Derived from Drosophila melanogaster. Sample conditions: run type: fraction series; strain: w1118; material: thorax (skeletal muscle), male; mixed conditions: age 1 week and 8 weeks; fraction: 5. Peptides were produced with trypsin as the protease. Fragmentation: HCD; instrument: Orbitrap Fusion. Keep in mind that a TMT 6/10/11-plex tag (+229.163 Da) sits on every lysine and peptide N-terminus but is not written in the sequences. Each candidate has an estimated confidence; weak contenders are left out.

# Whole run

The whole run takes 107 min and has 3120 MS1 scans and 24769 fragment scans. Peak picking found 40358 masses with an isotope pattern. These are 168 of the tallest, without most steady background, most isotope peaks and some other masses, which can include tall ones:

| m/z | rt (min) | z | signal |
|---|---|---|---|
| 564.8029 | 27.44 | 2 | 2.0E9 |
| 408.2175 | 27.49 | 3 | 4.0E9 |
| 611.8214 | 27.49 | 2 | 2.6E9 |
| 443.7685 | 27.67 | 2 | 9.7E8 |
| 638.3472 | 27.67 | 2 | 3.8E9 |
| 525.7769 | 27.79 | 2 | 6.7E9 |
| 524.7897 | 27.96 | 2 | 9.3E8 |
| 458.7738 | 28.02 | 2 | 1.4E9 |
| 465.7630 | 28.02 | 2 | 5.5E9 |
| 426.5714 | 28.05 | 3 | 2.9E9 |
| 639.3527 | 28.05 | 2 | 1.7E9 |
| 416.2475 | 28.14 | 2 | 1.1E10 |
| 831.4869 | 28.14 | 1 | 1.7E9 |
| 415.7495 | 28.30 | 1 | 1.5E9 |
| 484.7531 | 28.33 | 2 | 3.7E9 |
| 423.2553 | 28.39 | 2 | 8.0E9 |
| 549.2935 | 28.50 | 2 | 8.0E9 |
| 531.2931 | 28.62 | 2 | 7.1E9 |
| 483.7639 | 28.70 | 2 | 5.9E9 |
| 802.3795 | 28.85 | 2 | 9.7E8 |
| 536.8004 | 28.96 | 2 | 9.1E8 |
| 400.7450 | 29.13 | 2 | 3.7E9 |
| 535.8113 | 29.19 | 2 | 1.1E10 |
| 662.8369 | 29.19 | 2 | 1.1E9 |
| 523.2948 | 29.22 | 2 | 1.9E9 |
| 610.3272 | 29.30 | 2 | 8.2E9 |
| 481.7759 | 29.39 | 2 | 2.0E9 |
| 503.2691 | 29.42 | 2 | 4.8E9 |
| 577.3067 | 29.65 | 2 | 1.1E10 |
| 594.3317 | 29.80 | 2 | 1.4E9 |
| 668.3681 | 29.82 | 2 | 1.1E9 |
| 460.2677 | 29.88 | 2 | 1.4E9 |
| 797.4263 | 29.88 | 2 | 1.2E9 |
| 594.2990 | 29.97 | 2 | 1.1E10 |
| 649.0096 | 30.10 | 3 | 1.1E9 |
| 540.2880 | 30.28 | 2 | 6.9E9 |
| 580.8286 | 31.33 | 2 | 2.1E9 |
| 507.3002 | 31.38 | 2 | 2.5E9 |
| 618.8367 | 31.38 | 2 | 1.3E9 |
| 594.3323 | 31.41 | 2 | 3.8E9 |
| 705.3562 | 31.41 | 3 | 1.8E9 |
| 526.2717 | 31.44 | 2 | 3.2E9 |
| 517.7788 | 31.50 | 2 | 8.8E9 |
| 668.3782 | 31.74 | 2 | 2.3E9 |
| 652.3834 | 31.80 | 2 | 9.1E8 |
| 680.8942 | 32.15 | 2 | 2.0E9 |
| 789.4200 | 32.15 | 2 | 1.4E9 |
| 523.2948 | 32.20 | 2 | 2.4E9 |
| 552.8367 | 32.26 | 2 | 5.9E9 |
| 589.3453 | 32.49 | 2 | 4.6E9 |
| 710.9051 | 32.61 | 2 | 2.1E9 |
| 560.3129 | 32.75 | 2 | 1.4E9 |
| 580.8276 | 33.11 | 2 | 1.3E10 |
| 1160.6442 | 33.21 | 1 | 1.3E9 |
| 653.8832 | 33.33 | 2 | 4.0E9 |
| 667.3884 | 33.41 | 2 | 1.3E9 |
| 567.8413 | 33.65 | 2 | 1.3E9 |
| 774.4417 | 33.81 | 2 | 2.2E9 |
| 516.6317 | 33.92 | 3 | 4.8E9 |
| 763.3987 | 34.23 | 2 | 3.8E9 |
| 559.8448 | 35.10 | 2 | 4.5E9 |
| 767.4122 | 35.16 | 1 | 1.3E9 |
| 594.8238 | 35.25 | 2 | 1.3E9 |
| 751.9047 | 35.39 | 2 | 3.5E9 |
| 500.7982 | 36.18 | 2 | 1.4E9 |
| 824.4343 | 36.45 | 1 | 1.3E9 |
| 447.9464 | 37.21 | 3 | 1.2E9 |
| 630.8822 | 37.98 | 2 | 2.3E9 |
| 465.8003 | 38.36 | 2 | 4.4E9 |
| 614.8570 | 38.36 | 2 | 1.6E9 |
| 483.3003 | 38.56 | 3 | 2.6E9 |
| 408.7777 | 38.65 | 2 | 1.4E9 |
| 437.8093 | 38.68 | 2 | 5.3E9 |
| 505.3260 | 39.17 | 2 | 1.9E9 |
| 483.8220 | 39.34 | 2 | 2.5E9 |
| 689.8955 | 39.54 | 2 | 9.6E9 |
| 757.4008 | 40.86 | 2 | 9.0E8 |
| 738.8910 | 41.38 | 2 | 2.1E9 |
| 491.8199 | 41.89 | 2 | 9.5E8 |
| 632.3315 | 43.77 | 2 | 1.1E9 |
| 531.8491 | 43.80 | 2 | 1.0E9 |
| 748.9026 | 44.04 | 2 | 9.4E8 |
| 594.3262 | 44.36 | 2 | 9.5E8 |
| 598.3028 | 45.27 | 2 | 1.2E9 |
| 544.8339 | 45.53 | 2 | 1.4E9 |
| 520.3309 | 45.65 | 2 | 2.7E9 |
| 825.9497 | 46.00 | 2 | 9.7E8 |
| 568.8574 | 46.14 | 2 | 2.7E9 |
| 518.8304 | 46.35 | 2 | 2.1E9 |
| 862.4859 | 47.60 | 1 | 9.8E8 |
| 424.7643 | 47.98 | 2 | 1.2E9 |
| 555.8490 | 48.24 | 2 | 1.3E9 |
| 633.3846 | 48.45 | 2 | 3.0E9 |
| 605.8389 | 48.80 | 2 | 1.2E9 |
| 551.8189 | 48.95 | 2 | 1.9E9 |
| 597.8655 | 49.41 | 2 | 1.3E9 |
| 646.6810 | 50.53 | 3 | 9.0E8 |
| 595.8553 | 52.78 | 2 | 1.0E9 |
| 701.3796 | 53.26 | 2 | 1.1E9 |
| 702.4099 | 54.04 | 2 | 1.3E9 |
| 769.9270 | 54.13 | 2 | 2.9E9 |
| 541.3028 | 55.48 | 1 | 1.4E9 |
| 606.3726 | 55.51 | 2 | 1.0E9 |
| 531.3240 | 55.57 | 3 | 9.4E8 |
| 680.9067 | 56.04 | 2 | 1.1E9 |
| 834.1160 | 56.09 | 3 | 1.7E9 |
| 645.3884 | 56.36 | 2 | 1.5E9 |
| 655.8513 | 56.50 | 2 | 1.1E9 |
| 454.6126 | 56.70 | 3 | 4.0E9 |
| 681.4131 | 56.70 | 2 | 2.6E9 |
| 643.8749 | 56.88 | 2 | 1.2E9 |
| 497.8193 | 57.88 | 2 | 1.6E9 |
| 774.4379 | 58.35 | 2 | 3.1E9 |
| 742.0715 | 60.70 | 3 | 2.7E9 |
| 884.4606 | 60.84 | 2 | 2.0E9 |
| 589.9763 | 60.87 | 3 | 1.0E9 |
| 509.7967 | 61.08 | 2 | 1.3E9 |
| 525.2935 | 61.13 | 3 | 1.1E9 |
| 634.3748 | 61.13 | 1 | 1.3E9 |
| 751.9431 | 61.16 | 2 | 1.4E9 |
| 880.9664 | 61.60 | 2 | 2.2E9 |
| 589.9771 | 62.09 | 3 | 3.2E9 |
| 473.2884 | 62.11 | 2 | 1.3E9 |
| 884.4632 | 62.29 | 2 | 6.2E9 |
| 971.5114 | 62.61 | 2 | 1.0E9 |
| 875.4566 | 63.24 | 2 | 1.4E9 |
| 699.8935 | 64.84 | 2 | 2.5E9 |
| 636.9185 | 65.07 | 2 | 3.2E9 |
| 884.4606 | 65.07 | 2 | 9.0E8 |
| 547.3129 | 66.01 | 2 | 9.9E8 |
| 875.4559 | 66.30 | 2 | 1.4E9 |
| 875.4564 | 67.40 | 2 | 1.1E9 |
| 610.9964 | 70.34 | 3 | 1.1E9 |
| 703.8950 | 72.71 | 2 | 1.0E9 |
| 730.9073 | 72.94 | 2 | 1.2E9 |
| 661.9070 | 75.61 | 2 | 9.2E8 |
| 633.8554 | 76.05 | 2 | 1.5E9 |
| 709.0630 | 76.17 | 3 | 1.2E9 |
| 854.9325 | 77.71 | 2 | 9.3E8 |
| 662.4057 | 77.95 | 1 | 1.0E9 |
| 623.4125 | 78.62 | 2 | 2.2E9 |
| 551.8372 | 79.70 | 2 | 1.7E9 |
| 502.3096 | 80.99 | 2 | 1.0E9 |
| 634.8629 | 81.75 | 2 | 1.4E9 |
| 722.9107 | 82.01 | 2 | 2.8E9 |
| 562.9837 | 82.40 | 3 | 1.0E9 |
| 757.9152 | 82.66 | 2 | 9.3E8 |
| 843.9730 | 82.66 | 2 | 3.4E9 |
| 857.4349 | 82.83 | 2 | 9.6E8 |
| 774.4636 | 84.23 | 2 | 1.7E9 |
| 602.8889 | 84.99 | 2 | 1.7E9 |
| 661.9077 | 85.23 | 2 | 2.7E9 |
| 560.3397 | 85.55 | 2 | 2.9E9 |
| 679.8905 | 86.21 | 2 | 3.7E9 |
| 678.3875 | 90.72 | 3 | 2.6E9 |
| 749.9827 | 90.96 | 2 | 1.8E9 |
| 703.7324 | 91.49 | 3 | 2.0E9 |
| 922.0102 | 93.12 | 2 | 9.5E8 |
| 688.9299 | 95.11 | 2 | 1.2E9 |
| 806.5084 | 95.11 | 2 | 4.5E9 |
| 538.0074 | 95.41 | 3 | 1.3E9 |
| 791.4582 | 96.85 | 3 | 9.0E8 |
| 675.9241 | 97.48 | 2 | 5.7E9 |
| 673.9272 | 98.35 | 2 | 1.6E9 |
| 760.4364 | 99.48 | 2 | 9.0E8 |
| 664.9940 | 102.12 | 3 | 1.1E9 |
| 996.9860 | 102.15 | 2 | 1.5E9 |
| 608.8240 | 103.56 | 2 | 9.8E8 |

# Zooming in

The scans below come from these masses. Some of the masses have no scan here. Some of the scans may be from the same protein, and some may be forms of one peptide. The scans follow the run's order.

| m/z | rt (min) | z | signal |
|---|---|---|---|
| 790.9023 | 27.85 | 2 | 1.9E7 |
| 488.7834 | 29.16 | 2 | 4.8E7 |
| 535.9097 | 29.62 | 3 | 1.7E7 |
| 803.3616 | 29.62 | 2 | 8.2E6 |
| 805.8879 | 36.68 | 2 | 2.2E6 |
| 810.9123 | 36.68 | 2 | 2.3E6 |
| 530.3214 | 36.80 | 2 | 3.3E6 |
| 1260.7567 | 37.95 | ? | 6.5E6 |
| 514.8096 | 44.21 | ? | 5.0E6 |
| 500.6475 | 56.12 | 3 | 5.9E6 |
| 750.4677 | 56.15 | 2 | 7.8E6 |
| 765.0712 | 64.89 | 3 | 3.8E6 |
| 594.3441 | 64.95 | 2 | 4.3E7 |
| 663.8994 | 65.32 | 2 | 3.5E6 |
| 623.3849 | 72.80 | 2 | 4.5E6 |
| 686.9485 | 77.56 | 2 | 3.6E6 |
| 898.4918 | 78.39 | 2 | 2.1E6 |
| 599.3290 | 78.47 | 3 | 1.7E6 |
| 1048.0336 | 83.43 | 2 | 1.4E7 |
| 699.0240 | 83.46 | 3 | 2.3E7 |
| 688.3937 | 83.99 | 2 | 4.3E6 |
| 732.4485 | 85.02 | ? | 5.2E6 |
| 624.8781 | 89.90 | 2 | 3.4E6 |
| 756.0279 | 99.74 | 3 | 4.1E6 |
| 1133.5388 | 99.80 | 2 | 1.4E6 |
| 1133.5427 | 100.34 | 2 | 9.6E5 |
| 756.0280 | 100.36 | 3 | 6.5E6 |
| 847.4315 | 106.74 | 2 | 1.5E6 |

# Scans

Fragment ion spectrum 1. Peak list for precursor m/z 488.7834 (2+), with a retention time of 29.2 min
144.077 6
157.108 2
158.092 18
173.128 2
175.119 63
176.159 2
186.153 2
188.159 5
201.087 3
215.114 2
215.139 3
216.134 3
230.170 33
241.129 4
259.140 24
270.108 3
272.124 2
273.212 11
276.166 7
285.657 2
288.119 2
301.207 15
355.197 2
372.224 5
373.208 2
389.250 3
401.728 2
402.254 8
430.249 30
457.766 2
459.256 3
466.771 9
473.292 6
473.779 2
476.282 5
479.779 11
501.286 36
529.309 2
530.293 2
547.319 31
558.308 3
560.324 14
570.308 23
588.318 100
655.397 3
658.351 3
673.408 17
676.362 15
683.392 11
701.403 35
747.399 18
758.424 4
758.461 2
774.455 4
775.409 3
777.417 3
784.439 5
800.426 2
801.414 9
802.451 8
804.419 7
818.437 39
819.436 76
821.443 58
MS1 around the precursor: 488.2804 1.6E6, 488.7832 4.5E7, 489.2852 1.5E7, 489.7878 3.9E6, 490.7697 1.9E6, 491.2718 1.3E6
Peptide: AEASLTR - secure
Fragment matches: [(157.11, "y1-H2O"), (158.09, "y1-NH3"), (175.12, "y1"), (201.09, "EA internal"), (215.14, "LT internal"), (230.17, "tag ion"), (259.14, "y2-NH3"), (270.11, "EAS-H2O internal"), (273.21, "a1"), (276.17, "y2"), (288.12, "EAS internal"), (301.21, "b1"), (372.22, "y3-NH3"), (373.21, "ASLT internal"), (389.25, "y3"), (402.25, "a2"), (430.25, "b2"), (459.26, "y4-NH3"), (473.29, "a3"), (476.28, "y4"), (479.78, "parent-H2O++"), (501.29, "b3"), (529.31, "y5-H2O"), (530.29, "y5-NH3"), (547.32, "y5"), (560.32, "a4"), (570.31, "b4-H2O"), (588.32, "b4"), (658.35, "y6-H2O"), (673.41, "a5"), (676.36, "y6"), (683.39, "b5-H2O"), (701.40, "b5"), (774.46, "a6"), (784.44, "b6-H2O"), (802.45, "b6")]

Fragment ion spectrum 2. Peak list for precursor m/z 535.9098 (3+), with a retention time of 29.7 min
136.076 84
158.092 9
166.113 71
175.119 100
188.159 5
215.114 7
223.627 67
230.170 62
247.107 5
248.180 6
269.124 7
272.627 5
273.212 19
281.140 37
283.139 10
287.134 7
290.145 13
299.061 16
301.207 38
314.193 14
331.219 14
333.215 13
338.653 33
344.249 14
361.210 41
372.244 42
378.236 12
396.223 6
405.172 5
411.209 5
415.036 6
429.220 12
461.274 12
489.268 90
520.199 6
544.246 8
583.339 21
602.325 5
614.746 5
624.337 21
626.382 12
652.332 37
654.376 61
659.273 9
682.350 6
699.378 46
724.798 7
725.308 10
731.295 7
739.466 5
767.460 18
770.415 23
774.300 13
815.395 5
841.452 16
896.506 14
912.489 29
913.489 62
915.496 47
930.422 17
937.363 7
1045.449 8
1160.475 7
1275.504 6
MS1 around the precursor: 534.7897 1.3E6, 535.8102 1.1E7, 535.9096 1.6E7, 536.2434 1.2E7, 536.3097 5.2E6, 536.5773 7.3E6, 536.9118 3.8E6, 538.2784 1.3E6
Peptide: MQYYDDDDRR - secure
Fragment matches: [(136.08, "imm. Y"), (158.09, "y1-NH3"), (166.11, "y2++"), (175.12, "y1"), (215.11, "y3-NH3++"), (223.63, "y3++"), (230.17, "tag ion"), (272.63, "y4-NH3++"), (281.14, "y4++"), (314.19, "y2-NH3"), (331.22, "y2"), (333.22, "a1"), (338.65, "y5++"), (361.21, "b1"), (429.22, "y3-NH3"), (461.27, "a2"), (489.27, "b2"), (544.25, "y4-NH3"), (614.75, "y9-NH3++"), (624.34, "a3"), (652.33, "b3"), (659.27, "y5-NH3"), (774.30, "y6-NH3"), (815.40, "b4"), (930.42, "b5"), (937.36, "y7-NH3"), (1045.45, "b6"), (1160.48, "b7"), (1275.50, "b8")]

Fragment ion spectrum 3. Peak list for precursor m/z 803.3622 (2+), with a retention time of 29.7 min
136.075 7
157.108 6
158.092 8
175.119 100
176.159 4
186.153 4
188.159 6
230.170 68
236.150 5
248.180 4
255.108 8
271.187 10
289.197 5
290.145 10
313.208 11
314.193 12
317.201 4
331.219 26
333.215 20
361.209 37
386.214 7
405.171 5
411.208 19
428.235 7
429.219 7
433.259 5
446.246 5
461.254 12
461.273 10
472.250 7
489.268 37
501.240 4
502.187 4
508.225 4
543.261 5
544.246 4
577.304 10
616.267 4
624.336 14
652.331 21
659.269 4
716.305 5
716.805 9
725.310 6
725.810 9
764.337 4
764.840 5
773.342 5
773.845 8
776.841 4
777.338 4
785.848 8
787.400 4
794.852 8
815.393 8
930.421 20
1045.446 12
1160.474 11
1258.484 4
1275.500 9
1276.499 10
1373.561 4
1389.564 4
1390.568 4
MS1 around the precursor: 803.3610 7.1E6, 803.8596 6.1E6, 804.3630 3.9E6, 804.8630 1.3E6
Same neutral mass as scan 2, at another charge and at about the same time. Recurring here: that scan's b3, b4, b5, b6, b7, b8, y1 and y2.
Peptide: MQYYDDDDRR - secure
Fragment matches: [(136.08, "imm. Y"), (157.11, "y1-H2O"), (158.09, "y1-NH3"), (175.12, "y1"), (230.17, "tag ion"), (313.21, "y2-H2O"), (314.19, "y2-NH3"), (331.22, "y2"), (333.22, "a1"), (361.21, "b1"), (428.24, "y3-H2O"), (429.22, "y3-NH3"), (446.25, "y3"), (461.27, "a2"), (489.27, "b2"), (502.19, "DDDR internal"), (543.26, "y4-H2O"), (544.25, "y4-NH3"), (624.34, "a3"), (652.33, "b3"), (659.27, "y5-NH3"), (716.31, "b9++"), (716.81, "b9++ isotope"), (787.40, "a4"), (794.85, "parent-NH3++"), (815.39, "b4"), (930.42, "b5"), (1045.45, "b6"), (1160.47, "b7"), (1258.48, "b8-NH3"), (1275.50, "b8"), (1276.50, "b8 isotope")]

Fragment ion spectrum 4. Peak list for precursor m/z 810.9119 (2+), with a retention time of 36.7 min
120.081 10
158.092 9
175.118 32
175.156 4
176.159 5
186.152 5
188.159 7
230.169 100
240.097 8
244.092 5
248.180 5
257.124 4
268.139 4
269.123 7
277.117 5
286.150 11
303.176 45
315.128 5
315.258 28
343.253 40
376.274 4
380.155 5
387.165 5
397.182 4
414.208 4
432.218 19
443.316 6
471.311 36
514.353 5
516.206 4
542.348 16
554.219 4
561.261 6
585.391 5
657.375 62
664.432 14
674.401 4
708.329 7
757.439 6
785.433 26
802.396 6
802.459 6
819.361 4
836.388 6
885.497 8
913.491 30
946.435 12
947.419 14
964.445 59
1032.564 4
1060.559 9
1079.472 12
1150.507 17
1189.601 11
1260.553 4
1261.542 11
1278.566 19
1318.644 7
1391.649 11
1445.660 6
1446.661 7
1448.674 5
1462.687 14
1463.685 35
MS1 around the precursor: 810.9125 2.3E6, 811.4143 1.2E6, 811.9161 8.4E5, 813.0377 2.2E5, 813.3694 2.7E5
Peptide: LQADQQFEEQR - secure
Fragment matches: [(120.08, "imm. F"), (158.09, "y1-NH3"), (175.12, "y1"), (230.17, "tag ion"), (244.09, "DQ internal"), (257.12, "QQ internal"), (277.12, "FE internal"), (286.15, "y2-NH3"), (303.18, "y2"), (315.13, "QAD internal"), (315.26, "a1"), (343.25, "b1"), (414.21, "y3-H2O"), (432.22, "y3"), (443.32, "a2"), (471.31, "b2"), (514.35, "a3"), (542.35, "b3"), (561.26, "y4"), (657.38, "b4"), (708.33, "y5"), (757.44, "a5"), (785.43, "b5"), (802.40, "parent-NH3++"), (819.36, "y6-NH3"), (836.39, "y6"), (885.50, "a6"), (913.49, "b6"), (946.44, "y7-H2O"), (947.42, "y7-NH3"), (964.45, "y7"), (1032.56, "a7"), (1060.56, "b7"), (1079.47, "y8"), (1150.51, "y9"), (1189.60, "b8"), (1260.55, "y10-H2O"), (1261.54, "y10-NH3"), (1278.57, "y10"), (1318.64, "b9")]

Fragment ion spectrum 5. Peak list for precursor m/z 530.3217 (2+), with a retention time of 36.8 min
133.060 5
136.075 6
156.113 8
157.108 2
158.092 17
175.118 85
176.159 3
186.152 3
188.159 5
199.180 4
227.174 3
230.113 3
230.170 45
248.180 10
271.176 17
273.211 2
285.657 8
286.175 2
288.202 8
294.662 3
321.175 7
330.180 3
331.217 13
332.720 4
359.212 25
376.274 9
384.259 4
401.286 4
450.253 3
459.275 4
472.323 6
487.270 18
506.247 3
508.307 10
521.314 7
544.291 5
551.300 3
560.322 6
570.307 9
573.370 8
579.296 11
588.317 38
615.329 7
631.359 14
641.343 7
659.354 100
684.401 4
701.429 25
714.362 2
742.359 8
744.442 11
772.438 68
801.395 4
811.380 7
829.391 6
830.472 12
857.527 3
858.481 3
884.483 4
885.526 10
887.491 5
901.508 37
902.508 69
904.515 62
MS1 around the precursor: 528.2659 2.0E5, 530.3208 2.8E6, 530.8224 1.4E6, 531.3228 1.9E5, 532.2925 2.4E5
Peptide: EQTALLR - secure
Fragment matches: [(157.11, "y1-H2O"), (158.09, "y1-NH3"), (175.12, "y1"), (199.18, "LL-CO internal"), (227.17, "LL internal"), (230.11, "QT internal"), (230.17, "tag ion"), (271.18, "y2-NH3"), (286.18, "TAL internal"), (288.20, "y2"), (331.22, "a1"), (359.21, "b1"), (384.26, "y3-NH3"), (401.29, "y3"), (459.28, "a2"), (472.32, "y4"), (487.27, "b2"), (521.31, "parent-H2O++"), (560.32, "a3"), (570.31, "b3-H2O"), (573.37, "y5"), (588.32, "b3"), (631.36, "a4"), (641.34, "b4-H2O"), (659.35, "b4"), (684.40, "y6-NH3"), (701.43, "y6"), (744.44, "a5"), (772.44, "b5"), (857.53, "a6"), (885.53, "b6")]

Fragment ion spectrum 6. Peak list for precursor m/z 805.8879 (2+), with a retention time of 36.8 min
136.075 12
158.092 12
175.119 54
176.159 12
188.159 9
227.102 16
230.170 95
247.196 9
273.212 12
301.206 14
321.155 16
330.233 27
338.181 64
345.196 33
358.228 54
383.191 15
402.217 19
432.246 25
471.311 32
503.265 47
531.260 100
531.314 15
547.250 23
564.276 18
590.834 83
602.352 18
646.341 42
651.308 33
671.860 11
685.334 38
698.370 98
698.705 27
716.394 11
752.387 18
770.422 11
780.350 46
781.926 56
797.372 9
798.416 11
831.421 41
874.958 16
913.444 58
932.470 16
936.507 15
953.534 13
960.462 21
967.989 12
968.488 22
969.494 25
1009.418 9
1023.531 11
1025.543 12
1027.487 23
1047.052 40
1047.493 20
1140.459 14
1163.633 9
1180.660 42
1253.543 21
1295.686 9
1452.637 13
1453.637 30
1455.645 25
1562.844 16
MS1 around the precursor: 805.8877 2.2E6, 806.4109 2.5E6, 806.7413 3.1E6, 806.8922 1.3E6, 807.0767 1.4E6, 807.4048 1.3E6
Peptide: QLMNDESPEYR - secure
Fragment matches: [(136.08, "imm. Y"), (158.09, "y1-NH3"), (175.12, "y1"), (230.17, "tag ion"), (321.16, "y2-NH3"), (330.23, "a1"), (338.18, "y2"), (358.23, "b1"), (471.31, "b2"), (547.25, "y4-NH3"), (564.28, "y4"), (602.35, "b3"), (651.31, "y5"), (716.39, "b4"), (780.35, "y6"), (797.37, "parent-NH3++"), (831.42, "b5"), (932.47, "a6"), (960.46, "b6"), (1009.42, "y8"), (1047.49, "b7"), (1140.46, "y9"), (1253.54, "y10")]

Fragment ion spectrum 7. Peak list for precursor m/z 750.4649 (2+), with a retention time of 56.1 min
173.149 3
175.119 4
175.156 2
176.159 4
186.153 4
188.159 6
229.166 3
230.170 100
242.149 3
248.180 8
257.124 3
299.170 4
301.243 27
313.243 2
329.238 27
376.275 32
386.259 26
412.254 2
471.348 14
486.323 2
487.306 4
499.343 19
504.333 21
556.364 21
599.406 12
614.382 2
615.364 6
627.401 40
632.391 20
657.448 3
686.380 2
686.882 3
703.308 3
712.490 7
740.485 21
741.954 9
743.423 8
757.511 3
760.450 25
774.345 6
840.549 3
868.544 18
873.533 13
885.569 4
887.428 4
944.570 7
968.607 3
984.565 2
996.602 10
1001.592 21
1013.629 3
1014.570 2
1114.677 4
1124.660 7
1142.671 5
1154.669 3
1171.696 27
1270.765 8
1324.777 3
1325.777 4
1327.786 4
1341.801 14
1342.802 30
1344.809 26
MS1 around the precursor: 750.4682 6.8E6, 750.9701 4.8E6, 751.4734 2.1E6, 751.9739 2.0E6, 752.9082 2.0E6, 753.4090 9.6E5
Peptide: VGLGAIQQQK - secure
Fragment matches: [(230.17, "tag ion"), (242.15, "IQ internal"), (257.12, "QQ internal"), (299.17, "GLGA internal"), (301.24, "a1"), (329.24, "b1"), (376.28, "y1"), (386.26, "b2"), (471.35, "a3"), (486.32, "y2-H2O"), (487.31, "y2-NH3"), (499.34, "b3"), (504.33, "y2"), (556.36, "b4"), (599.41, "a5"), (614.38, "y3-H2O"), (615.36, "y3-NH3"), (627.40, "b5"), (632.39, "y3"), (712.49, "a6"), (740.49, "b6"), (741.95, "parent-NH3++"), (743.42, "y4-NH3"), (760.45, "y4"), (840.55, "a7"), (868.54, "b7"), (873.53, "y5"), (944.57, "y6"), (968.61, "a8"), (984.57, "y7-NH3"), (996.60, "b8"), (1001.59, "y7"), (1114.68, "y8"), (1124.66, "b9"), (1154.67, "y9-NH3"), (1171.70, "y9")]

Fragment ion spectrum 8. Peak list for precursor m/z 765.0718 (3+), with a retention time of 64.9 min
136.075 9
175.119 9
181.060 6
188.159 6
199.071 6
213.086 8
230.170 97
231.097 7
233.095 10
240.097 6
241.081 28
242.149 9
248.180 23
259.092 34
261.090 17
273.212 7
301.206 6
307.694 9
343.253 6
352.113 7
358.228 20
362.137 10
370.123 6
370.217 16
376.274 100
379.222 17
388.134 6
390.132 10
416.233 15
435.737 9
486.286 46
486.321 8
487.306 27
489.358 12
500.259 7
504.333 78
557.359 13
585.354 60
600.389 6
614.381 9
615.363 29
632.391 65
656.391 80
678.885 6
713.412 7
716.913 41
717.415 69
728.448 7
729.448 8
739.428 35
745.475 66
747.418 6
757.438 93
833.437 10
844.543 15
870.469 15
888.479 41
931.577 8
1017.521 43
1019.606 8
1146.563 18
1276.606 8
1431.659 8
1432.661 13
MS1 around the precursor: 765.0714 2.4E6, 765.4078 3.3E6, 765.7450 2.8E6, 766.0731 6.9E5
Peptide: QQVATMEEESSVLQQK - secure
Fragment matches: [(230.17, "tag ion"), (231.10, "EE-CO internal"), (233.10, "TM internal"), (241.08, "EE-H2O internal"), (242.15, "LQ internal"), (259.09, "EE internal"), (261.09, "ME internal"), (358.23, "b1"), (362.14, "TME internal"), (370.12, "EEE-H2O internal"), (376.27, "y1"), (388.13, "EEE internal"), (390.13, "MEE internal"), (486.29, "b2"), (486.32, "y2-H2O"), (487.31, "y2-NH3"), (504.33, "y2"), (557.36, "a3"), (585.35, "b3"), (614.38, "y3-H2O"), (615.36, "y3-NH3"), (632.39, "y3"), (656.39, "b4"), (728.45, "y4-NH3"), (729.45, "a5"), (739.43, "b5-H2O"), (745.48, "y4"), (757.44, "b5"), (844.54, "y5"), (870.47, "b6-H2O"), (888.48, "b6"), (931.58, "y6"), (1017.52, "b7"), (1146.56, "b8"), (1431.66, "b11-H2O"), (1432.66, "b11-H2O isotope")]

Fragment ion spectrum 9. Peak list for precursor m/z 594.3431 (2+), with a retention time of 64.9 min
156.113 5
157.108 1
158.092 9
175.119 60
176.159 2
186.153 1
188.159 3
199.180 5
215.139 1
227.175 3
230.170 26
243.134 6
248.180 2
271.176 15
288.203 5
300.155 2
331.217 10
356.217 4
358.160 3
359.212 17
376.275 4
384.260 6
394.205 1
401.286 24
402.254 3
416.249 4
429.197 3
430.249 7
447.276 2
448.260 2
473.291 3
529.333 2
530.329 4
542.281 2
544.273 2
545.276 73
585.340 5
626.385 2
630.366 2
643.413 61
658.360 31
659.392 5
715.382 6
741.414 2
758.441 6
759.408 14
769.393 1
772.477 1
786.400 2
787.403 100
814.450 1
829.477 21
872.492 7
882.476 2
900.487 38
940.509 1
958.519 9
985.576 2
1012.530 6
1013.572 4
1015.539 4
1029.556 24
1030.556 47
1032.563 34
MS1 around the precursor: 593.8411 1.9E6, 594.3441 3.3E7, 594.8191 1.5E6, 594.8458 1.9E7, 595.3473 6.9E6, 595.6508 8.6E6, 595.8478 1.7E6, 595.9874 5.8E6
Peptide: EADLELLR - secure
Fragment matches: [(157.11, "y1-H2O"), (158.09, "y1-NH3"), (175.12, "y1"), (199.18, "LL-CO internal"), (215.14, "LE-CO internal"), (227.18, "LL internal"), (230.17, "tag ion"), (243.13, "LE internal"), (271.18, "y2-NH3"), (288.20, "y2"), (300.16, "ADL internal"), (331.22, "a1"), (356.22, "LEL internal"), (358.16, "DLE internal"), (359.21, "b1"), (384.26, "y3-NH3"), (401.29, "y3"), (402.25, "a2"), (429.20, "ADLE internal"), (430.25, "b2"), (530.33, "y4"), (545.28, "b3"), (585.34, "parent-H2O++"), (626.39, "y5-NH3"), (630.37, "a4"), (643.41, "y5"), (658.36, "b4"), (741.41, "y6-NH3"), (758.44, "y6"), (759.41, "a5"), (769.39, "b5-H2O"), (787.40, "b5"), (829.48, "y7"), (872.49, "a6"), (882.48, "b6-H2O"), (900.49, "b6"), (985.58, "a7"), (1013.57, "b7")]

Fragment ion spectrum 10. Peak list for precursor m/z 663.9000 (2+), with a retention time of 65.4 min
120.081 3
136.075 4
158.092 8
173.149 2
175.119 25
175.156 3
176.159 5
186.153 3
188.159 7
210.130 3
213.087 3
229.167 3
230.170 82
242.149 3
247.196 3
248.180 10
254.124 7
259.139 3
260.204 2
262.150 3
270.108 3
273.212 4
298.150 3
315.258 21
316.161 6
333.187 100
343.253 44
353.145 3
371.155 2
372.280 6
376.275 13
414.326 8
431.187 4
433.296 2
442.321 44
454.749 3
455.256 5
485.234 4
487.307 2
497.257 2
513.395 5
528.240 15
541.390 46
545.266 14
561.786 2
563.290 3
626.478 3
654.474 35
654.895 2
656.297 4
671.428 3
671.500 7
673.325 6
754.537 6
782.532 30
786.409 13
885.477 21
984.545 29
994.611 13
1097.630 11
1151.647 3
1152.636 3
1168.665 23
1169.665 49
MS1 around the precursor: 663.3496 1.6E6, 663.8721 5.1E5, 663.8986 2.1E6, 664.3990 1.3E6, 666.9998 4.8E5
Peptide: LVVLQPDGTR - secure
Fragment matches: [(158.09, "y1-NH3"), (175.12, "y1"), (213.09, "PD internal"), (230.17, "tag ion"), (242.15, "LQ internal"), (259.14, "y2-NH3"), (270.11, "PDG internal"), (315.26, "a1"), (316.16, "y3-NH3"), (333.19, "y3"), (343.25, "b1"), (371.16, "PDGT internal"), (414.33, "a2"), (431.19, "y4-NH3"), (442.32, "b2"), (513.40, "a3"), (528.24, "y5-NH3"), (541.39, "b3"), (545.27, "y5"), (626.48, "a4"), (654.47, "b4"), (654.90, "parent-H2O++"), (656.30, "y6-NH3"), (673.33, "y6"), (754.54, "a5"), (782.53, "b5"), (786.41, "y7"), (885.48, "y8"), (984.55, "y9"), (994.61, "b7")]

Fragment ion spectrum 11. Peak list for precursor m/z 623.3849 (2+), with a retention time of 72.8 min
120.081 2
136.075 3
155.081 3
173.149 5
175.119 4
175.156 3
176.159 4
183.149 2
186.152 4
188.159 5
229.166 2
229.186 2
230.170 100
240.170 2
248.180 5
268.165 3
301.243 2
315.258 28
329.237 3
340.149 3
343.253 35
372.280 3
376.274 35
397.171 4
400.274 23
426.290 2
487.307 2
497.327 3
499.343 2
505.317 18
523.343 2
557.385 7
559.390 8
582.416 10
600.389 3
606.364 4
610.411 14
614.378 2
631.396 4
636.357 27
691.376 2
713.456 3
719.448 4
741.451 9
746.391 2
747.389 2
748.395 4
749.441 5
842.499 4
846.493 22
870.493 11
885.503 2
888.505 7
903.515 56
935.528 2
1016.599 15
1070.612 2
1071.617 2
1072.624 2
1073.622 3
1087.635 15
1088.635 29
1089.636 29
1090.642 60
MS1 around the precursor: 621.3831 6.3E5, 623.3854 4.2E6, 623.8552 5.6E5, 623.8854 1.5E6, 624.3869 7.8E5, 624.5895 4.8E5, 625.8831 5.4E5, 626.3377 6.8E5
Peptide: LGPIMEK - secure
Fragment matches: [(155.08, "GP internal"), (230.17, "tag ion"), (268.17, "GPI internal"), (315.26, "a1"), (343.25, "b1"), (372.28, "a2"), (376.27, "y1"), (400.27, "b2"), (487.31, "y2-H2O"), (497.33, "b3"), (505.32, "y2"), (582.42, "a4"), (610.41, "b4"), (614.38, "parent-H2O++"), (636.36, "y3"), (713.46, "a5"), (741.45, "b5"), (749.44, "y4"), (842.50, "a6"), (846.49, "y5"), (870.49, "b6"), (885.50, "y6-H2O"), (903.52, "y6")]

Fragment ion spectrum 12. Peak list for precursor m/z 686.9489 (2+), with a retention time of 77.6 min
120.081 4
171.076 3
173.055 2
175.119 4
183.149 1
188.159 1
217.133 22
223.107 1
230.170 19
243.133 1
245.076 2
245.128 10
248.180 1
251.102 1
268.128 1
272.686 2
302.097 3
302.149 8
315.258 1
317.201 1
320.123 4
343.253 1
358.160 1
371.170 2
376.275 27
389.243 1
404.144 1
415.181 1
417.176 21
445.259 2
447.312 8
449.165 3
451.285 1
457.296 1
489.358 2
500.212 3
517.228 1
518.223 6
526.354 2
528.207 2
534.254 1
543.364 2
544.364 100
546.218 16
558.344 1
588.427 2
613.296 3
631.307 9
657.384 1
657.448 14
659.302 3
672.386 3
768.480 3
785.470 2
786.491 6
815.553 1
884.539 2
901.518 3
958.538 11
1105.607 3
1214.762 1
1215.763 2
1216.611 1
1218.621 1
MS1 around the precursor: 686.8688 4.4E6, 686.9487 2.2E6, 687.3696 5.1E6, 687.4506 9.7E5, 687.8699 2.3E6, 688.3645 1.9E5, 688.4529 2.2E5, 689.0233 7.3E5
Peptide: SQINIVLK - probable
Fragment matches: [(230.17, "tag ion"), (317.20, "b1"), (376.28, "y1"), (445.26, "b2"), (489.36, "y2"), (558.34, "b3"), (588.43, "y3"), (672.39, "b4"), (785.47, "b5"), (815.55, "y5"), (884.54, "b6")]

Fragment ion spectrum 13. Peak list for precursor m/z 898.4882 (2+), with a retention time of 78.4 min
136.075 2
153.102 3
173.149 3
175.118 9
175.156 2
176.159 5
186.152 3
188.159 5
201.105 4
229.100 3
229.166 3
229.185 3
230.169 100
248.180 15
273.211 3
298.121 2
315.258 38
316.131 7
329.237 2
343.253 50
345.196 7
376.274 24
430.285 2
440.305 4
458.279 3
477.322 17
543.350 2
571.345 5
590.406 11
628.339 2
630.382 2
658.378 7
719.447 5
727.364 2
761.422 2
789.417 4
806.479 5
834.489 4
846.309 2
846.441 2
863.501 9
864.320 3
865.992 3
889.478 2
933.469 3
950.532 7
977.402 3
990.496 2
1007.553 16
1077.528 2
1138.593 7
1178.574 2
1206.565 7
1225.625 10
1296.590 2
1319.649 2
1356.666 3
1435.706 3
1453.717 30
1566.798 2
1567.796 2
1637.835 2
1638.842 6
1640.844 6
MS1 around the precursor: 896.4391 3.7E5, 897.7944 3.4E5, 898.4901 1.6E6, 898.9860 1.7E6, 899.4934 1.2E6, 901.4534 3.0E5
Peptide: LPMSMGSGSEITK - secure
Fragment matches: [(201.11, "PM-CO internal"), (229.10, "PM internal"), (230.17, "tag ion"), (298.12, "PMS-H2O internal"), (315.26, "a1"), (316.13, "PMS internal"), (343.25, "b1"), (376.27, "y1"), (440.31, "b2"), (477.32, "y2"), (543.35, "a3"), (571.35, "b3"), (590.41, "y3"), (630.38, "a4"), (658.38, "b4"), (719.45, "y4"), (727.36, "y12++"), (761.42, "a5"), (789.42, "b5"), (806.48, "y5"), (846.44, "b6"), (863.50, "y6"), (889.48, "parent-H2O++"), (933.47, "b7"), (950.53, "y7"), (990.50, "b8"), (1007.55, "y8"), (1077.53, "b9"), (1138.59, "y9"), (1178.57, "a10"), (1206.57, "b10"), (1225.63, "y10"), (1319.65, "b11"), (1356.67, "y11"), (1435.71, "y12-H2O"), (1453.72, "y12")]

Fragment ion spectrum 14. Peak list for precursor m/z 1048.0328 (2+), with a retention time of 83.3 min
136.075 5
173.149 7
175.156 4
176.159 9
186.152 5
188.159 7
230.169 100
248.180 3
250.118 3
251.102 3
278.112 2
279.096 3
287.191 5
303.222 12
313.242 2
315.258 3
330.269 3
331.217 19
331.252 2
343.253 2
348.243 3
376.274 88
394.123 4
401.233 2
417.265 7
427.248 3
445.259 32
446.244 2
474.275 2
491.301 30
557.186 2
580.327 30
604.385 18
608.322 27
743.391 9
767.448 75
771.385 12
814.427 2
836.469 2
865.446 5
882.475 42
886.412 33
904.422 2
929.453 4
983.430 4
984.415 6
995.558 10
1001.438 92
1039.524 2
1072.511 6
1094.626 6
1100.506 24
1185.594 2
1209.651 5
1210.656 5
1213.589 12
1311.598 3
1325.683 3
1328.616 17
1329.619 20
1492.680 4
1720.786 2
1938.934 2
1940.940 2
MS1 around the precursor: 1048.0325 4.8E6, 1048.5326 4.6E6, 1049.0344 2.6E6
Peptide: TNYYDDVIDYIDK - secure
Fragment matches: [(136.08, "imm. Y"), (230.17, "tag ion"), (250.12, "NY-CO internal"), (251.10, "YD-CO internal"), (278.11, "NY internal"), (279.10, "YD internal"), (303.22, "a1"), (331.22, "b1"), (376.27, "y1"), (394.12, "YDD internal"), (417.27, "a2"), (427.25, "b2-H2O"), (445.26, "b2"), (474.28, "y2-NH3"), (491.30, "y2"), (557.19, "YYDD internal"), (580.33, "a3"), (604.39, "y3"), (608.32, "b3"), (743.39, "a4"), (767.45, "y4"), (771.39, "b4"), (865.45, "y5-NH3"), (882.48, "y5"), (886.41, "b5"), (983.43, "b6-H2O"), (984.42, "b6-NH3"), (995.56, "y6"), (1001.44, "b6"), (1039.52, "parent-NH3++"), (1072.51, "a7"), (1094.63, "y7"), (1100.51, "b7"), (1185.59, "a8"), (1209.65, "y8"), (1210.66, "y8 isotope"), (1213.59, "b8"), (1311.60, "b9-NH3"), (1328.62, "b9"), (1329.62, "b9 isotope")]

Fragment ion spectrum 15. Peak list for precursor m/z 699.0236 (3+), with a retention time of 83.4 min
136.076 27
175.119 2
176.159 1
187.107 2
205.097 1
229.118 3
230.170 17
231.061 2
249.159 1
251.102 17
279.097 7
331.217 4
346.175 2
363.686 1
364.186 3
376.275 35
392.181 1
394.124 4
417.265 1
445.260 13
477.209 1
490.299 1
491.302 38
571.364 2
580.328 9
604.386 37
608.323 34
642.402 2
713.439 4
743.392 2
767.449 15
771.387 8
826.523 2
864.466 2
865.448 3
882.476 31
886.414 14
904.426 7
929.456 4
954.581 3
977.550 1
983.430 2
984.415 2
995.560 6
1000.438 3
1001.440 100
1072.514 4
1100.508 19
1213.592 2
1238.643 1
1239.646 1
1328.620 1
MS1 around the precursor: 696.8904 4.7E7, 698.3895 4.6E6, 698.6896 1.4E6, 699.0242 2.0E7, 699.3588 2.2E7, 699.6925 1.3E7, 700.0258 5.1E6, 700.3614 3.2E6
The same neutral mass as scan 14, in a different charge state and at about the same time. The peaks in common include that scan's b8, b9, y1, y2, y3, y4, y5 and y6.
Peptide: TNYYDDVIDYIDK - secure
Fragment matches: [(136.08, "imm. Y"), (229.12, "ID internal"), (230.17, "tag ion"), (231.06, "DD internal"), (251.10, "YD-CO internal"), (279.10, "YD internal"), (331.22, "b1"), (376.28, "y1"), (392.18, "IDY internal"), (394.12, "YDD internal"), (417.27, "a2"), (445.26, "b2"), (491.30, "y2"), (580.33, "a3"), (604.39, "y3"), (608.32, "b3"), (743.39, "a4"), (767.45, "y4"), (771.39, "b4"), (864.47, "y5-H2O"), (865.45, "y5-NH3"), (882.48, "y5"), (886.41, "b5"), (977.55, "y6-H2O"), (983.43, "b6-H2O"), (984.42, "b6-NH3"), (995.56, "y6"), (1001.44, "b6"), (1072.51, "a7"), (1100.51, "b7"), (1213.59, "b8"), (1328.62, "b9")]

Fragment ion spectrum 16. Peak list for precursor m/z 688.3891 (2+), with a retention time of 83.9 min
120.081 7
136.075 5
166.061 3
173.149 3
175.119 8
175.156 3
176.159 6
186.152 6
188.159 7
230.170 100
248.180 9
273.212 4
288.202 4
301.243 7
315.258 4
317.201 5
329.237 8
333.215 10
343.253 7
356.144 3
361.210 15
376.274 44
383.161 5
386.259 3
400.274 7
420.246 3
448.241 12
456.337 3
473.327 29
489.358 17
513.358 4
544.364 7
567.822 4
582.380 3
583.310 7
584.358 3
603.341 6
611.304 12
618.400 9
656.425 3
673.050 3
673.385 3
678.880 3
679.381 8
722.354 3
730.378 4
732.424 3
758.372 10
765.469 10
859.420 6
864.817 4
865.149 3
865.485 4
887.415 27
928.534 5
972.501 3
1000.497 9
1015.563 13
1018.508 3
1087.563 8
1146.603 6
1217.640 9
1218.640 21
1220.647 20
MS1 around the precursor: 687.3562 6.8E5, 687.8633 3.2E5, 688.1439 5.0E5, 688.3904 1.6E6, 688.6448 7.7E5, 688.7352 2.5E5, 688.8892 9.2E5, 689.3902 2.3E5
Peptide: MSYFEIK - secure
Fragment matches: [(120.08, "imm. F"), (136.08, "imm. Y"), (230.17, "tag ion"), (333.22, "a1"), (361.21, "b1"), (376.27, "y1"), (420.25, "a2"), (448.24, "b2"), (489.36, "y2"), (583.31, "a3"), (611.30, "b3"), (618.40, "y3"), (679.38, "parent-H2O++"), (730.38, "a4"), (758.37, "b4"), (765.47, "y4"), (859.42, "a5"), (887.42, "b5"), (928.53, "y5"), (972.50, "a6"), (1000.50, "b6"), (1015.56, "y6")]

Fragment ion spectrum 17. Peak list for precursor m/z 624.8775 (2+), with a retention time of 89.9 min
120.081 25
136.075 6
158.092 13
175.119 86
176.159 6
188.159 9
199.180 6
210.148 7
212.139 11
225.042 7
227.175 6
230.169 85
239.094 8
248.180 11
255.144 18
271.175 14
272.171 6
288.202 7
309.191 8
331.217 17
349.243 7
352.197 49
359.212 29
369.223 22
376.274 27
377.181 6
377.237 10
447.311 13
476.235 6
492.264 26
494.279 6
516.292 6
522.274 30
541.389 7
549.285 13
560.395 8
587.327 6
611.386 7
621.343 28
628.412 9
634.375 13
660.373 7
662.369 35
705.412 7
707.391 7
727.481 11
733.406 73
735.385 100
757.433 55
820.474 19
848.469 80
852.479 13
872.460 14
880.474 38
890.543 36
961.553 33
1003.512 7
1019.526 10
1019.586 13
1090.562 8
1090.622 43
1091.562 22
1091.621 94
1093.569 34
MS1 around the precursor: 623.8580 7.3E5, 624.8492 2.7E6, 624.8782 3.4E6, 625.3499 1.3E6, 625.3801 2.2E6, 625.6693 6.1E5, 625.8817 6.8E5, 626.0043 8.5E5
Peptide: EYVNLLLR - secure
Fragment matches: [(136.08, "imm. Y"), (158.09, "y1-NH3"), (175.12, "y1"), (230.17, "tag ion"), (271.18, "y2-NH3"), (288.20, "y2"), (331.22, "a1"), (359.21, "b1"), (377.18, "YVN internal"), (494.28, "a2"), (522.27, "b2"), (611.39, "y5-NH3"), (621.34, "b3"), (628.41, "y5"), (707.39, "a4"), (727.48, "y6"), (735.39, "b4"), (820.47, "a5"), (848.47, "b5"), (890.54, "y7"), (961.55, "b6")]

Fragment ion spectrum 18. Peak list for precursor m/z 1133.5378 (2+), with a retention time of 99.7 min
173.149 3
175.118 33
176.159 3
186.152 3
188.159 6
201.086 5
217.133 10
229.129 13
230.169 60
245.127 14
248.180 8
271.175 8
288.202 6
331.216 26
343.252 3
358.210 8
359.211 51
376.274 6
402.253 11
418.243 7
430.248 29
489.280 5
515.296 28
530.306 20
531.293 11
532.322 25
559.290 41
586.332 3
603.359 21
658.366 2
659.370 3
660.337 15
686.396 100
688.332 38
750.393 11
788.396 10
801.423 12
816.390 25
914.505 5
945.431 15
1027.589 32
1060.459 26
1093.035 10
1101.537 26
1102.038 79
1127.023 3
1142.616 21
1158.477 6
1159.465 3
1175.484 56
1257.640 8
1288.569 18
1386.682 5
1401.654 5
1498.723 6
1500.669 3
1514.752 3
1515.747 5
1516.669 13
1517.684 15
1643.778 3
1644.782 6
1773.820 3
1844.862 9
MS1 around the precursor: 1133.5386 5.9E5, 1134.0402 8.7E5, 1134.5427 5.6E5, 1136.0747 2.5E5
Peptide: EAEEQEDDLLDM[Oxidation]APFLR - secure
Fragment matches: [(175.12, "y1"), (201.09, "AE internal"), (217.13, "PF-CO internal"), (230.17, "tag ion"), (245.13, "PF internal"), (271.18, "y2-NH3"), (288.20, "y2"), (331.22, "a1"), (358.21, "PFL internal"), (359.21, "b1"), (402.25, "a2"), (418.24, "y3-NH3"), (430.25, "b2"), (515.30, "y4-NH3"), (531.29, "a3"), (532.32, "y4"), (559.29, "b3"), (586.33, "y5-NH3"), (603.36, "y5"), (660.34, "a4"), (686.40, "y6-CH4SO"), (688.33, "b4"), (750.39, "y6"), (788.40, "a5"), (801.42, "y7-CH4SO"), (816.39, "b5"), (914.51, "y8-CH4SO"), (945.43, "b6"), (1027.59, "y9-CH4SO"), (1060.46, "b7"), (1101.54, "parent-CH4SO++"), (1142.62, "y10-CH4SO"), (1175.48, "b8"), (1257.64, "y11-CH4SO"), (1288.57, "b9"), (1386.68, "y12-CH4SO"), (1401.65, "b10"), (1514.75, "y13-CH4SO"), (1515.75, "y13-CH4SO isotope"), (1516.67, "b11"), (1517.68, "b11 isotope"), (1643.78, "y14-CH4SO"), (1644.78, "y14-CH4SO isotope")]

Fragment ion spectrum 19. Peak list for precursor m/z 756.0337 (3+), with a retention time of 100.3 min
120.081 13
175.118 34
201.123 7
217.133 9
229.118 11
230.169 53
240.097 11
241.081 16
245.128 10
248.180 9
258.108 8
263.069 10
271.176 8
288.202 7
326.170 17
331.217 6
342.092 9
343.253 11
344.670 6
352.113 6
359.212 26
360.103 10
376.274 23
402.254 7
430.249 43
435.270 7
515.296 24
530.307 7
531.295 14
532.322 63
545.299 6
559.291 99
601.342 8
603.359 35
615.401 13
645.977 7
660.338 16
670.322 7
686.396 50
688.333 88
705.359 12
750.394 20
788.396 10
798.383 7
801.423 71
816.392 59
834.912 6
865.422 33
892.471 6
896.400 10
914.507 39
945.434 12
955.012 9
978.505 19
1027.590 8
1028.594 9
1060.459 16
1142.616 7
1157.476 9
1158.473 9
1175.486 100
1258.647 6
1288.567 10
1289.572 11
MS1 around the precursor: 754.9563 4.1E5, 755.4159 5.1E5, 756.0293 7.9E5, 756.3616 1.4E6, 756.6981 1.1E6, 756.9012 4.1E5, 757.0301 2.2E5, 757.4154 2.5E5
Same neutral mass as scan 18, in a different charge state. Recurring here: that scan's b7, b8, b9, y1, y2, y4, y5 and y6.
Peptide: EAEEQEDDLLDM[Oxidation]APFLR - probable
Fragment matches: [(120.08, "imm. F"), (175.12, "y1"), (201.12, "DL-CO internal"), (217.13, "PF-CO internal"), (229.12, "DL internal"), (230.17, "tag ion"), (240.10, "EQ-H2O internal"), (245.13, "PF internal"), (258.11, "EQ internal"), (263.07, "DM[Oxidation] internal"), (271.18, "y2-NH3"), (288.20, "y2"), (331.22, "a1"), (342.09, "EDD-H2O internal"), (359.21, "b1"), (360.10, "EDD internal"), (402.25, "a2"), (430.25, "b2"), (435.27, "y3"), (515.30, "y4-NH3"), (531.30, "a3"), (532.32, "y4"), (559.29, "b3"), (603.36, "y5"), (660.34, "a4"), (670.32, "b4-H2O"), (686.40, "y6-CH4SO"), (688.33, "b4"), (750.39, "y6"), (788.40, "a5"), (798.38, "b5-H2O"), (801.42, "y7-CH4SO"), (816.39, "b5"), (865.42, "y7"), (914.51, "y8-CH4SO"), (945.43, "b6"), (978.51, "y8"), (1027.59, "y9-CH4SO"), (1028.59, "y9-CH4SO isotope"), (1060.46, "b7"), (1142.62, "y10-CH4SO"), (1157.48, "b8-H2O"), (1158.47, "b8-H2O isotope"), (1175.49, "b8"), (1288.57, "b9"), (1289.57, "b9 isotope")]

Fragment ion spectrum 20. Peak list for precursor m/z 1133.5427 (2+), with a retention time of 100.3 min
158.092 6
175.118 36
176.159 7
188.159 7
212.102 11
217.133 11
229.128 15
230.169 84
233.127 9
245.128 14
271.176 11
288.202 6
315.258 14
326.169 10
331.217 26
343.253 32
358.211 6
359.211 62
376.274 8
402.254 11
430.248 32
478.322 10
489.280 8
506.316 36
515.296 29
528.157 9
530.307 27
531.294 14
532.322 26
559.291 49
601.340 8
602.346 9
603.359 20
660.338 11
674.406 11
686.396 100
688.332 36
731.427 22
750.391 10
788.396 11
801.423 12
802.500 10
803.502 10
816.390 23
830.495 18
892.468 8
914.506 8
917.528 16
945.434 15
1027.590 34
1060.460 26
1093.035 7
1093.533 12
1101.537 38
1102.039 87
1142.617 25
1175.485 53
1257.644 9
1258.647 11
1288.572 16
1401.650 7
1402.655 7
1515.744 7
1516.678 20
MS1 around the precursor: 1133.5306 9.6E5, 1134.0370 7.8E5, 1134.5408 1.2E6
Same neutral mass as scan 19, in a different charge state and at about the same time. Shared peaks include that scan's b7, b8, b9, y1, y2, y4, y5 and y6.
Peptide: EAEEQEDDLLDM[Oxidation]APFLR - secure
Fragment matches: [(158.09, "y1-NH3"), (175.12, "y1"), (230.17, "tag ion"), (271.18, "y2-NH3"), (288.20, "y2"), (331.22, "a1"), (358.21, "PFL internal"), (359.21, "b1"), (402.25, "a2"), (430.25, "b2"), (515.30, "y4-NH3"), (531.29, "a3"), (532.32, "y4"), (559.29, "b3"), (603.36, "y5"), (660.34, "a4"), (686.40, "y6-CH4SO"), (688.33, "b4"), (750.39, "y6"), (788.40, "a5"), (801.42, "y7-CH4SO"), (816.39, "b5"), (914.51, "y8-CH4SO"), (945.43, "b6"), (1027.59, "y9-CH4SO"), (1060.46, "b7"), (1101.54, "parent-CH4SO++"), (1102.04, "parent-CH4SO++ isotope"), (1142.62, "y10-CH4SO"), (1175.49, "b8"), (1257.64, "y11-CH4SO"), (1258.65, "y11-CH4SO isotope"), (1288.57, "b9"), (1401.65, "b10"), (1402.66, "b10 isotope"), (1516.68, "b11")]

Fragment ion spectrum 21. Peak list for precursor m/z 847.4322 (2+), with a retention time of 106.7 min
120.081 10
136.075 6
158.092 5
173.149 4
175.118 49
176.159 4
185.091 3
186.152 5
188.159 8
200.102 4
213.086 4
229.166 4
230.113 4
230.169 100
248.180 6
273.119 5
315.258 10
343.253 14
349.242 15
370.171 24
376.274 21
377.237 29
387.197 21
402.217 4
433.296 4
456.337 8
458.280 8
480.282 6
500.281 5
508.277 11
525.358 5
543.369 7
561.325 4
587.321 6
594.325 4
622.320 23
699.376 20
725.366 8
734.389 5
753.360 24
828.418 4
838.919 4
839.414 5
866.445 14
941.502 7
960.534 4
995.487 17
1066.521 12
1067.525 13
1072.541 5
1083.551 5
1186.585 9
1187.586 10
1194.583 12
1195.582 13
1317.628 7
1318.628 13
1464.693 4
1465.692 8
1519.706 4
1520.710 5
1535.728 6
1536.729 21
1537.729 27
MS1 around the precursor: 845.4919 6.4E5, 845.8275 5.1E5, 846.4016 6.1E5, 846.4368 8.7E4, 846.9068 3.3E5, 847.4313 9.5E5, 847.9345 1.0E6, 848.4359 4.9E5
Peptide: FMNMLEAQIPDR - secure
Fragment matches: [(120.08, "imm. F"), (158.09, "y1-NH3"), (175.12, "y1"), (185.09, "PD-CO internal"), (200.10, "AQ internal"), (213.09, "PD internal"), (230.17, "tag ion"), (273.12, "y2-NH3"), (349.24, "a1"), (370.17, "y3-NH3"), (377.24, "b1"), (387.20, "y3"), (480.28, "a2"), (500.28, "y4"), (508.28, "b2"), (594.33, "a3"), (622.32, "b3"), (699.38, "y6"), (725.37, "a4"), (753.36, "b4"), (828.42, "y7"), (838.92, "parent-NH3++"), (839.41, "parent-NH3++ isotope"), (866.45, "b5"), (941.50, "y8"), (995.49, "b6"), (1066.52, "b7"), (1067.53, "b7 isotope"), (1072.54, "y9"), (1186.59, "y10"), (1187.59, "y10 isotope"), (1194.58, "b8"), (1195.58, "b8 isotope"), (1317.63, "y11")]

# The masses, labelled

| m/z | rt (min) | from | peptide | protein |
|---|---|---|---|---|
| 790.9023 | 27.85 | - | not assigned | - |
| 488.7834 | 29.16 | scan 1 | AEASLTR | SUMO-activating enzyme subunit 1 (A0ANV7) |
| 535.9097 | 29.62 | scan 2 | MQYYDDDDRR | pot |
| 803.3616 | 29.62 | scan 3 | MQYYDDDDRR | pot |
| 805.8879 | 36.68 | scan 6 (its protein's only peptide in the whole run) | QLMNDESPEYR | Ocrl (rests on one peptide) |
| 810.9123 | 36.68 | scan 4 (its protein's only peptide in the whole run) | LQADQQFEEQR | unc-104 (rests on one peptide) |
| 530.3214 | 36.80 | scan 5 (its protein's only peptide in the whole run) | EQTALLR | TpnC41C (rests on one peptide) |
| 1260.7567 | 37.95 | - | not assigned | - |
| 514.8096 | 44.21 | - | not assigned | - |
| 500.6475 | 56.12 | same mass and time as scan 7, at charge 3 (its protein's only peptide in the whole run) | VGLGAIQQQK | lsn (rests on one peptide) |
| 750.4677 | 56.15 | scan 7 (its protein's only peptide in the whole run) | VGLGAIQQQK | lsn (rests on one peptide) |
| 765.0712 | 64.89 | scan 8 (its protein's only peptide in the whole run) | QQVATMEEESSVLQQK | RE58741p (Q32KE8) (rests on one peptide) |
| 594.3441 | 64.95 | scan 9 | EADLELLR | SUMO-activating enzyme subunit 1 (A0ANV7) |
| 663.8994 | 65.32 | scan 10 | LVVLQPDGTR | Nepl11 |
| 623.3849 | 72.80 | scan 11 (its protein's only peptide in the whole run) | LGPIMEK | mRpL54 (rests on one peptide) |
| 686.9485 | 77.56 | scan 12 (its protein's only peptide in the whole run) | SQINIVLK | Uncharacterized protein, isoform A (A0A6H2EEL7) (rests on one peptide) |
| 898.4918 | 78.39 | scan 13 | LPMSMGSGSEITK | pot |
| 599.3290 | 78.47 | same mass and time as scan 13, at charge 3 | LPMSMGSGSEITK | pot |
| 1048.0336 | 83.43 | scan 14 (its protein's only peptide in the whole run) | TNYYDDVIDYIDK | fln (rests on one peptide) |
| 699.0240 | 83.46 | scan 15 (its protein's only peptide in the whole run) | TNYYDDVIDYIDK | fln (rests on one peptide) |
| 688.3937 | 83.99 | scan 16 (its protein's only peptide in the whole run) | MSYFEIK | Tsp42Eq (rests on one peptide) |
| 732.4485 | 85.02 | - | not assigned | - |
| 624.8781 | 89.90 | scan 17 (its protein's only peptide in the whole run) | EYVNLLLR | Cubn (rests on one peptide) |
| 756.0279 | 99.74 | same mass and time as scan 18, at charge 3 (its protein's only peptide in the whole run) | EAEEQEDDLLDM[Oxidation]APFLR | Fdx1 (rests on one peptide) |
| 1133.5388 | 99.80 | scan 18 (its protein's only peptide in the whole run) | EAEEQEDDLLDM[Oxidation]APFLR | Fdx1 (rests on one peptide) |
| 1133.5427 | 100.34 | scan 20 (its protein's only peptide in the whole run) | EAEEQEDDLLDM[Oxidation]APFLR | Fdx1 (rests on one peptide) |
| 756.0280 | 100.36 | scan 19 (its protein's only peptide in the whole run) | EAEEQEDDLLDM[Oxidation]APFLR | Fdx1 (rests on one peptide) |
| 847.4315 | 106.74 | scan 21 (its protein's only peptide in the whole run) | FMNMLEAQIPDR | Hexo1 (rests on one peptide) |

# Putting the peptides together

- Scans 1 and 9: 2 peptides of SUMO-activating enzyme subunit 1 (CG12276, A0ANV7). These scans cover residues 95-101 and 259-266 of its 337 residues.
- Scans 2, 3 and 13: 2 peptides of GH09980p (pot, Q9VYS2). These scans cover residues 234-246 and 861-870 of its 963 residues.